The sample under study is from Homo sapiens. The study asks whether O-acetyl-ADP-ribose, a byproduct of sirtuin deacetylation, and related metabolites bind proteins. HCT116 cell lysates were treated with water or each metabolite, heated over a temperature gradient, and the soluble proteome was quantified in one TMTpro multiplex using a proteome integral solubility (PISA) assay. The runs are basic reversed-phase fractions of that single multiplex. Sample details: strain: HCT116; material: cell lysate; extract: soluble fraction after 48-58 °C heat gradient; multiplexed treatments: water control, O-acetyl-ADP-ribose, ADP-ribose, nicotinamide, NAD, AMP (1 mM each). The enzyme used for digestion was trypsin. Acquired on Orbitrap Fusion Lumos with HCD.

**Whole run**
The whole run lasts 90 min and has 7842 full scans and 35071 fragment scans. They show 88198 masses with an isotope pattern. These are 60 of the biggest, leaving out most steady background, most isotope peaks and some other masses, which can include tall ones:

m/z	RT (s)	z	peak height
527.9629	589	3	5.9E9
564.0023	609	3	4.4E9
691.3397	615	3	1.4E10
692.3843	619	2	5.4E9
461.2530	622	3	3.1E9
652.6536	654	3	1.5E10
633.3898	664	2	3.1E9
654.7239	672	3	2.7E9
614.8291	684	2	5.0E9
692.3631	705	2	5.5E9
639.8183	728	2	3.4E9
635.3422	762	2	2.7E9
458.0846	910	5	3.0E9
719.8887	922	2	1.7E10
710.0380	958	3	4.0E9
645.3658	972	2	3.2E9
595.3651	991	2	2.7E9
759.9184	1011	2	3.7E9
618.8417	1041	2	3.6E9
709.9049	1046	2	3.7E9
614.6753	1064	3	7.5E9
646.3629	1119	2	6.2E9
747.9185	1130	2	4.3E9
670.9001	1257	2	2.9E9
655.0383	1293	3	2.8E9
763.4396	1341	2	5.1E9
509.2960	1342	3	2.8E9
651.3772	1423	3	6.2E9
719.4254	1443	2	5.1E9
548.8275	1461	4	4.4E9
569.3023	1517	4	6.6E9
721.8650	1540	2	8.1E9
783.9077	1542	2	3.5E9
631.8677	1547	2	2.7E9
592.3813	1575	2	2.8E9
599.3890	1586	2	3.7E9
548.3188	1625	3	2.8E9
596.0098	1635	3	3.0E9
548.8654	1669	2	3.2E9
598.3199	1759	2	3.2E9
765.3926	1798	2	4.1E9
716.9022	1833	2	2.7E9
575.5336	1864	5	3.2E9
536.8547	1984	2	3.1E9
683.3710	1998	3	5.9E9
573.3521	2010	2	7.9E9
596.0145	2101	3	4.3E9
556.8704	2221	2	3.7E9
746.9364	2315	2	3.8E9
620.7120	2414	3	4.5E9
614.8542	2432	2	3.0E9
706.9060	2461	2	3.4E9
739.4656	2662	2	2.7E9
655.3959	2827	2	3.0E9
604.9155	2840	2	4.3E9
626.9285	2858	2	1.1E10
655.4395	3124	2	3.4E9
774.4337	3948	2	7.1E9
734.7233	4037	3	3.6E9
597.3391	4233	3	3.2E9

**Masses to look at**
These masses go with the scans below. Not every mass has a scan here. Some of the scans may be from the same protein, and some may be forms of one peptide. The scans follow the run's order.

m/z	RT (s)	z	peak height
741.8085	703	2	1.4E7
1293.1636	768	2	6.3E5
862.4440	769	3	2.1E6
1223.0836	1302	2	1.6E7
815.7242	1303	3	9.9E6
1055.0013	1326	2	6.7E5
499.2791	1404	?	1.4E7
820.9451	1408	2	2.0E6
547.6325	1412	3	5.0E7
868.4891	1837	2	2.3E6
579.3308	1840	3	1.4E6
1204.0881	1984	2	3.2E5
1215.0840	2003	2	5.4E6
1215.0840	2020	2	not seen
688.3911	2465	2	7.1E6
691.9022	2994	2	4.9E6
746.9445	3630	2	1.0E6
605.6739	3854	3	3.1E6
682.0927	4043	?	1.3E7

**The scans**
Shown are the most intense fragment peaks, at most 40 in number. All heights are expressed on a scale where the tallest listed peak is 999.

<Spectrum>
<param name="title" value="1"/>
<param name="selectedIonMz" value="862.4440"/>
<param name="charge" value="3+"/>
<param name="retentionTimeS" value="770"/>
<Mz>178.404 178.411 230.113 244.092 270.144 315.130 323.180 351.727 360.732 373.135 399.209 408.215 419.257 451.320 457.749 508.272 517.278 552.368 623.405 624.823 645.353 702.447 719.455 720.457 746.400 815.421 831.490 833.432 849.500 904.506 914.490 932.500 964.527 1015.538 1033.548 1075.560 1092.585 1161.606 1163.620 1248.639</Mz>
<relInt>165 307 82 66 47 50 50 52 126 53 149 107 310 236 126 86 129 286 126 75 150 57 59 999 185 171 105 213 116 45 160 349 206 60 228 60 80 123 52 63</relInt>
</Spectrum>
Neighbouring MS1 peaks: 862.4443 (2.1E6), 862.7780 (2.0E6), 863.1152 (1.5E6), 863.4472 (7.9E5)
Potential peptides:
- [TMTpro]-NPETSVTQSSSAQDEPATK[TMTpro], 0.99
Assignments:
230.113  int. TQ
244.092  int. QD
270.144  int. PAT
315.130  int. AQD
351.727  y4-18(2+)
360.732  y4(2+)
373.135  int. QDE
419.257  b1
451.320  y1
552.368  y2
623.405  y3
645.353  b3
702.447  y4-18
720.457  y4
746.400  b4
815.421  b5-18
831.490  y5-18
833.432  b5
849.500  y5
904.506  a6
914.490  b6-18
932.500  b6
964.527  y6
1015.538  b7-18
1033.548  b7
1075.560  y7-17
1092.585  y7
1161.606  b8
1163.620  y8
1248.639  b9

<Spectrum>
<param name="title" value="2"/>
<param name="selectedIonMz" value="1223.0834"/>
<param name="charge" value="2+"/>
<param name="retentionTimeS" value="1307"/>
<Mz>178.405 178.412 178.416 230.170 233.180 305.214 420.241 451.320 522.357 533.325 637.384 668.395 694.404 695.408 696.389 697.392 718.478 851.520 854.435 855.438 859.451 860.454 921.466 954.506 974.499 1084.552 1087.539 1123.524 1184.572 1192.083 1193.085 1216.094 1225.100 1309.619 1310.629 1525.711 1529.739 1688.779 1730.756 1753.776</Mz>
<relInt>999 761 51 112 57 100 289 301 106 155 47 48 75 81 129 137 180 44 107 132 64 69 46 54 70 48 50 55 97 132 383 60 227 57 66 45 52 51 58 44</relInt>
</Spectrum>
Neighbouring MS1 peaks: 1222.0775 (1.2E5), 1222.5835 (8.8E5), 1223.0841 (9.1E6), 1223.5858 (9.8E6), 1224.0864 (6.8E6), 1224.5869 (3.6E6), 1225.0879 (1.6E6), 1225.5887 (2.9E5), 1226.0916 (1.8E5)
Potential peptides:
- [TMTpro]-DIYYNNM[Oxidation]EEVC[Carbamidomethyl]GGEK[TMTpro], 0.99
Assignments:
305.214  cleaved tag
420.241  b1
451.320  y1
533.325  b2
637.384  y3
668.395  a3
694.404  y4
696.389  b3
854.435  y5
859.451  b4
860.454  b4 M+1
1087.539  b6

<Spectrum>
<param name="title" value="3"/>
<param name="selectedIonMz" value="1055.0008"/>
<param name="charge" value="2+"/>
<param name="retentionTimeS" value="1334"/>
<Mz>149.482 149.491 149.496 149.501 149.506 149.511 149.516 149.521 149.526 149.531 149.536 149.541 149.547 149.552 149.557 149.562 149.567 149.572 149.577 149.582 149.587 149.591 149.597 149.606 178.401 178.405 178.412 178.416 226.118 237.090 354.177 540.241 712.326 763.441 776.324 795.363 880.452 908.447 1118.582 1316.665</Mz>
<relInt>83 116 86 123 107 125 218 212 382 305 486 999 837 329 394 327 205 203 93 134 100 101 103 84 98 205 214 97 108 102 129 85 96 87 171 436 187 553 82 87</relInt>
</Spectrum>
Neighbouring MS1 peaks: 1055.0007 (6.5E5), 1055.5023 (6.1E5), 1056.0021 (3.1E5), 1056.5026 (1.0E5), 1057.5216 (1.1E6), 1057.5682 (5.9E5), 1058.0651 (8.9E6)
Potential peptides:
- [TMTpro]-EC[Carbamidomethyl]SNIPLSQPQQGEAM[Oxidation], 0.65
Assignments:
237.090  y2
712.326  y7-64
776.324  y7
795.363  b4
880.452  a5
908.447  b5
1118.582  b7

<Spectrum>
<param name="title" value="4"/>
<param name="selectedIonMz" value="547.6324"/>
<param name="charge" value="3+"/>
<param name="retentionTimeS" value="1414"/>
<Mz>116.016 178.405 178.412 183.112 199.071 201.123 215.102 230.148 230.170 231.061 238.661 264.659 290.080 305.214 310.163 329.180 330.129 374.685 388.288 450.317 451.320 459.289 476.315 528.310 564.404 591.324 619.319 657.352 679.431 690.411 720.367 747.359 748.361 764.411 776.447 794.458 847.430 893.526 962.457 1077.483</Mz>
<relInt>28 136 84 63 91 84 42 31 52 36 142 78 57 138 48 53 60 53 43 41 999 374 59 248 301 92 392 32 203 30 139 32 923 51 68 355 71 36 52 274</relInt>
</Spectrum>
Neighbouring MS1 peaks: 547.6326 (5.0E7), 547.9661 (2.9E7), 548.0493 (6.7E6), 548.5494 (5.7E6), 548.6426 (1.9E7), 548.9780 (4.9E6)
Potential peptides:
- [TMTpro]-PGC[Carbamidomethyl]EVDDLK[TMTpro], 0.99
Assignments:
215.102  int. VD
231.061  int. DD
290.080  int. C[Carbamidomethyl]E
305.214  cleaved tag
330.129  int. VDD
451.320  y1
459.289  b2
564.404  y2
591.324  a3
619.319  b3
679.431  y3
720.367  a4
748.361  b4
776.447  y4-18
794.458  y4
847.430  b5
893.526  y5
962.457  b6
1077.483  b7

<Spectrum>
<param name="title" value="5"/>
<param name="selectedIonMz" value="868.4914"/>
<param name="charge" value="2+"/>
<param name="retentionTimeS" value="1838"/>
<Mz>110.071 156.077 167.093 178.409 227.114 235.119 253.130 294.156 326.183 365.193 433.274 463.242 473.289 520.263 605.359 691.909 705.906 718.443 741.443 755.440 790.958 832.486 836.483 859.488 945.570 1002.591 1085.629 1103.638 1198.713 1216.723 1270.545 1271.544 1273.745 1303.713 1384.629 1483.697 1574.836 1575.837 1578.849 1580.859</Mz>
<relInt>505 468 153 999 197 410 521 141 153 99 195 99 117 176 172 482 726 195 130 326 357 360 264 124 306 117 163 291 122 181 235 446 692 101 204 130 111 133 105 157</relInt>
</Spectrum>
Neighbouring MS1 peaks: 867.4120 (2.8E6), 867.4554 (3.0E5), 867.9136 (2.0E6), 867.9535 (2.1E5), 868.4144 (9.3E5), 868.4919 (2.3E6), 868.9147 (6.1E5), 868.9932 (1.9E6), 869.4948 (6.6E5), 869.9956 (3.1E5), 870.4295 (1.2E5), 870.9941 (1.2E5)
Potential peptides:
- [TMTpro]-QATINIGTIGHVAH, 0.99
Assignments:
110.071  H immonium
156.077  y1
227.114  y2
294.156  int. GHV
326.183  y3
365.193  int. GHVA
433.274  b1
463.242  y4
520.263  y5
605.359  b3
705.906  b11(2+)
718.443  b4
755.440  b12(2+)
790.958  b13(2+)
832.486  b5
859.488  parent-18(2+)
945.570  b6
1002.591  b7
1085.629  b8-18
1103.638  b8
1198.713  b9-18
1216.723  b9
1273.745  b10
1303.713  y13

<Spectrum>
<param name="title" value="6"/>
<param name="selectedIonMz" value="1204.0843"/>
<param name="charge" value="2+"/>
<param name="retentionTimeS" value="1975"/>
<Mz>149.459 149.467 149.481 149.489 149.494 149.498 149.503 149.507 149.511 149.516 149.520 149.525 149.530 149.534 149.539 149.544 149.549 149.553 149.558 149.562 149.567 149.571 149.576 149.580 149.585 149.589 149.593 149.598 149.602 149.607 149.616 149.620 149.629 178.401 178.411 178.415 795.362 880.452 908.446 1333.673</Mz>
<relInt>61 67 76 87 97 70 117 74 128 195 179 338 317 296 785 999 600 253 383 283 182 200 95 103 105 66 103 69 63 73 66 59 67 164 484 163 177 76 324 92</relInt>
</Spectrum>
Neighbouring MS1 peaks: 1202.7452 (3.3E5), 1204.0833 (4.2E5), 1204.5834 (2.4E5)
Potential peptides:
- [TMTpro]-EC[Carbamidomethyl]SNIPLSQPQQGEAM[Oxidation]LAN, 0.55
Assignments:
795.362  b4
880.452  a5
908.446  b5
1333.673  b9

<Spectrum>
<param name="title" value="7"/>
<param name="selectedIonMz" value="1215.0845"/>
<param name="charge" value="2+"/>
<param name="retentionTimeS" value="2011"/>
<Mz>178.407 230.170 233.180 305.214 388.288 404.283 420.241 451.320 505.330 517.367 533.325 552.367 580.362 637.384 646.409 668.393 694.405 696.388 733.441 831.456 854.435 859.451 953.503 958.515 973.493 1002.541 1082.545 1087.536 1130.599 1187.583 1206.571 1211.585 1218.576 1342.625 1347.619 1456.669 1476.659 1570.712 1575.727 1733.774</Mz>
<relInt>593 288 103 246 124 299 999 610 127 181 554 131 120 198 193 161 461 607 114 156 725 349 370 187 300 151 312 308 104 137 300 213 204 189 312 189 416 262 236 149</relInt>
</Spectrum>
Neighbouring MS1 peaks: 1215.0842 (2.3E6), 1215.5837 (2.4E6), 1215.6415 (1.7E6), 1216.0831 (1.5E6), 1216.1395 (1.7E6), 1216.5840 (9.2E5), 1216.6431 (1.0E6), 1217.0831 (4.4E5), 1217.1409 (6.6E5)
Compared with scan 2, the neutral mass is about 16.00 Da lighter. Recurring here: that scan's b2, b3, b4, b6, y1, y3, y4 and y5.
Potential peptides:
- [TMTpro]-DIYYNNMEEVC[Carbamidomethyl]GGEK[TMTpro], 0.99
Assignments:
305.214  cleaved tag
420.241  b1
451.320  y1
505.330  a2
533.325  b2
580.362  y2
637.384  y3
668.393  a3
694.405  y4
696.388  b3
831.456  a4
854.435  y5
859.451  b4
953.503  y6
973.493  b5
1082.545  y7
1087.536  b6
1206.571  parent-17(2+)
1211.585  y8
1218.576  b7
1342.625  y9
1347.619  b8
1456.669  y10
1476.659  b9
1570.712  y11
1575.727  b10
1733.774  y12

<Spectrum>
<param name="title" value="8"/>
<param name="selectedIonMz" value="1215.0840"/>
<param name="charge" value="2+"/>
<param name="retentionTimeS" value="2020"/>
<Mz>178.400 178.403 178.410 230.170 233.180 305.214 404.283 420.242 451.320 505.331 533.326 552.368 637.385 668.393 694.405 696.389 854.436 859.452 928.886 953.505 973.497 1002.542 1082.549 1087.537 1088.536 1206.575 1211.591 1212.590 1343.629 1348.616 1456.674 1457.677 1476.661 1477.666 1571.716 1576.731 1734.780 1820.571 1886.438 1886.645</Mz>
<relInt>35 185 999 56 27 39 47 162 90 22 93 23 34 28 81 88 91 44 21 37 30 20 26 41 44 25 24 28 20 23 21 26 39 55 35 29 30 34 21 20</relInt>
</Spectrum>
Same precursor as scan 7 and at about the same time. The peaks in common include scan 7's y1, y3, y4, y5, y6, y7, y8 and y10.
Potential peptides:
- [TMTpro]-DIYYNNMEEVC[Carbamidomethyl]GGEK[TMTpro], 0.99
Assignments:
305.214  cleaved tag
420.242  b1
451.320  y1
505.331  a2
533.326  b2
637.385  y3
668.393  a3
694.405  y4
696.389  b3
854.436  y5
859.452  b4
953.505  y6
973.497  b5
1082.549  y7
1087.537  b6
1088.536  b6 M+1
1206.575  parent-17(2+)
1211.591  y8
1212.590  y8 M+1
1456.674  y10
1457.677  y10 M+1
1476.661  b9
1477.666  b9 M+1

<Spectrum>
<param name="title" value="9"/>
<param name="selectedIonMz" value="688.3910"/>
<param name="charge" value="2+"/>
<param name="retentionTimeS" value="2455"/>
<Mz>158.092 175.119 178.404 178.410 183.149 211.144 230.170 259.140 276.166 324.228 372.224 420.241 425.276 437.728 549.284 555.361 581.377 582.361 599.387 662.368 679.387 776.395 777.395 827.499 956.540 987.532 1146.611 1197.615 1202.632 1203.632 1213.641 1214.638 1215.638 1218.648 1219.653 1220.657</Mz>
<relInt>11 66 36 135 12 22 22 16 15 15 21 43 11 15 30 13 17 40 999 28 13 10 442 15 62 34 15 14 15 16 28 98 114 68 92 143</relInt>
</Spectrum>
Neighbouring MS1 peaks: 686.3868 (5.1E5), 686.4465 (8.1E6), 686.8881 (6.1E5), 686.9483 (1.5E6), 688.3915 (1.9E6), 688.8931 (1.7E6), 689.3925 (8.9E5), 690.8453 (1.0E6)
Potential peptides:
- [TMTpro]-DELDPLLTR, 0.99
Assignments:
158.092  y1-17
175.119  y1
183.149  int. PL-28
211.144  int. PL
259.140  y2-17
276.166  y2
324.228  int. PLL
372.224  y3-17
420.241  b1
425.276  int. PLLT
549.284  b2
581.377  y5-18
582.361  y5-17
599.387  y5
662.368  b3
679.387  parent-18(2+)
777.395  b4
827.499  y7
956.540  y8
987.532  b6

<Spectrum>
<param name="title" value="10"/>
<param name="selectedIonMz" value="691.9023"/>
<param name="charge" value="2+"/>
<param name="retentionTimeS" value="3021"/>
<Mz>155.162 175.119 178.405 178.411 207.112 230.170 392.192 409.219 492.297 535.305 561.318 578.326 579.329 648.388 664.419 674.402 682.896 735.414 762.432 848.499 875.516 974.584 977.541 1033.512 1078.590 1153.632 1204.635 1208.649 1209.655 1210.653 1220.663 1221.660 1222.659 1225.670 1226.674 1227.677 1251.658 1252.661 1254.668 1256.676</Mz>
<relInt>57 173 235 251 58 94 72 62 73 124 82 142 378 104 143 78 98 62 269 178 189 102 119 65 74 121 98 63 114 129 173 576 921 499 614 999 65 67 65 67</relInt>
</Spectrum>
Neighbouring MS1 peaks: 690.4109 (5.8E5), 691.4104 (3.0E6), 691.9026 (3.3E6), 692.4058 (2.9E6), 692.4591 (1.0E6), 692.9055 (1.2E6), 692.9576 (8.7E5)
Potential peptides:
- [TMTpro]-TEINLVSFR, 0.99
Assignments:
175.119  y1
392.192  y3-17
409.219  y3
535.305  b2
648.388  b3
682.896  parent-18(2+)
735.414  y6
762.432  b4
848.499  y7
875.516  b5
974.584  b6
977.541  y8

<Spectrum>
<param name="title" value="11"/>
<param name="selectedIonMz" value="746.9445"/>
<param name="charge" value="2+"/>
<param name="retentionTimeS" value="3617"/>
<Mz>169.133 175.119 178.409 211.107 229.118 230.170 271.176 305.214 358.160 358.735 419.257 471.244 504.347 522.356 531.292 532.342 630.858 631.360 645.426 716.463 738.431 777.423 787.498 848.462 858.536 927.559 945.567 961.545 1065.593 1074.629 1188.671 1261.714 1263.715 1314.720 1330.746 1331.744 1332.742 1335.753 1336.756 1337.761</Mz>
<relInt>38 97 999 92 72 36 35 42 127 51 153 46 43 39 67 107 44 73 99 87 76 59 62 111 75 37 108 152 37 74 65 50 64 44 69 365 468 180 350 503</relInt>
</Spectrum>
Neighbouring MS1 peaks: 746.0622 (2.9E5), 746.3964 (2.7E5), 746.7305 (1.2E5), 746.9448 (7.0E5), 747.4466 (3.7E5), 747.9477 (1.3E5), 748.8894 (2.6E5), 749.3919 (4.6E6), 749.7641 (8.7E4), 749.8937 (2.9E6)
Potential peptides:
- [TMTpro]-NILAAASPYIR, 0.99
Assignments:
175.119  y1
271.176  y2-17
305.214  cleaved tag
419.257  b1
504.347  a2
531.292  y4-17
532.342  b2
645.426  b3
716.463  b4
738.431  parent-17(2+)
777.423  y7
787.498  b5
848.462  y8
858.536  b6
927.559  b7-18
945.567  b7
961.545  y9
1074.629  y10

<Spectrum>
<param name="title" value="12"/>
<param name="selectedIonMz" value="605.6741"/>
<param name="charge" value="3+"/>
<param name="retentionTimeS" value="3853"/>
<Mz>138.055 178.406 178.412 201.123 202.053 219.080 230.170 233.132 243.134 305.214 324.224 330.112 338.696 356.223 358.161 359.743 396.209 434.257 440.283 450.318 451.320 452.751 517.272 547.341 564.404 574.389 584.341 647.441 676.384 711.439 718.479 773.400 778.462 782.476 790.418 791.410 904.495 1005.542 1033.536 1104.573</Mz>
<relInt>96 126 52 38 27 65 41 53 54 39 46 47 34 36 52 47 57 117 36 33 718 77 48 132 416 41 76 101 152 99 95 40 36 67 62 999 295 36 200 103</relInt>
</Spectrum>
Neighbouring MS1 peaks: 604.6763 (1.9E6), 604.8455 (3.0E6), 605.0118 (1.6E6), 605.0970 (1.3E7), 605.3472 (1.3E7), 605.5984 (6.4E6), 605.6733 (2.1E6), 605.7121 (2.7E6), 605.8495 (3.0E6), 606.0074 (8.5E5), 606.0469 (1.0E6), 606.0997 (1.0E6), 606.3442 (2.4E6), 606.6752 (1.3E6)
Potential peptides:
- [TMTpro]-ELEDLEAM[Oxidation]IK[TMTpro], 0.99
Assignments:
219.080  int. AM[Oxidation]
243.134  int. LE
305.214  cleaved tag
324.224  y3-64(2+)
356.223  y3(2+)
358.161  int. LED
434.257  b1
451.320  y1
547.341  b2
564.404  y2
584.341  parent-64(3+)
647.441  y3-64
676.384  b3
711.439  y3
718.479  y4-64
773.400  b4-18
782.476  y4
791.410  b4
904.495  b5
1005.542  a6
1033.536  b6
1104.573  b7

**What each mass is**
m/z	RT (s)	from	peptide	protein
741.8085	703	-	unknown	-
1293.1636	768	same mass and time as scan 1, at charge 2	[TMTpro]-NPETSVTQSSSAQDEPATK[TMTpro]	CWC22
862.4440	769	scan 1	[TMTpro]-NPETSVTQSSSAQDEPATK[TMTpro]	CWC22
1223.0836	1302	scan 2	[TMTpro]-DIYYNNM[Oxidation]EEVC[Carbamidomethyl]GGEK[TMTpro]	ATL3
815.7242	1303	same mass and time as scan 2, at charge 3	[TMTpro]-DIYYNNM[Oxidation]EEVC[Carbamidomethyl]GGEK[TMTpro]	ATL3
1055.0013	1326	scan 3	[TMTpro]-EC[Carbamidomethyl]SNIPLSQPQQGEAM[Oxidation] (uncertain)	GAN, if the peptide is right
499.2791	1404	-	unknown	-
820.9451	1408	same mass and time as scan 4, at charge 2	[TMTpro]-PGC[Carbamidomethyl]EVDDLK[TMTpro]	EIF2S3B (or a close relative)
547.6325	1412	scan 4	[TMTpro]-PGC[Carbamidomethyl]EVDDLK[TMTpro]	EIF2S3B (or a close relative)
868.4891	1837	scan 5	[TMTpro]-QATINIGTIGHVAH	EIF2S3B (or a close relative)
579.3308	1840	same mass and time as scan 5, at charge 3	[TMTpro]-QATINIGTIGHVAH	EIF2S3B (or a close relative)
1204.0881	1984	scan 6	[TMTpro]-EC[Carbamidomethyl]SNIPLSQPQQGEAM[Oxidation]LAN (uncertain)	GAN, if the peptide is right
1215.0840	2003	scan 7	[TMTpro]-DIYYNNMEEVC[Carbamidomethyl]GGEK[TMTpro]	ATL3
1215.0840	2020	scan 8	[TMTpro]-DIYYNNMEEVC[Carbamidomethyl]GGEK[TMTpro]	ATL3
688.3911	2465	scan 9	[TMTpro]-DELDPLLTR	CWC22
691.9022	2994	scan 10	[TMTpro]-TEINLVSFR	CWC22
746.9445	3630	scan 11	[TMTpro]-NILAAASPYIR	GAN
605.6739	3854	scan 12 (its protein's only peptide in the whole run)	[TMTpro]-ELEDLEAM[Oxidation]IK[TMTpro]	PRPF40A (rests on one peptide)
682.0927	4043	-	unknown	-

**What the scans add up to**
- Scans 1, 9 and 10: 3 peptides of Pre-mRNA-splicing factor CWC22 homolog (CWC22, Q9HCG8). These scans cover residues 98-116, 120-128 and 448-456 of its 908 residues.
- Scans 4 and 5: 2 peptides of Eukaryotic translation initiation factor 2 subunit 3B (EIF2S3B, Q2VIR3). These scans cover residues 39-52 and 267-275 of its 472 residues. Each could also come from a close relative.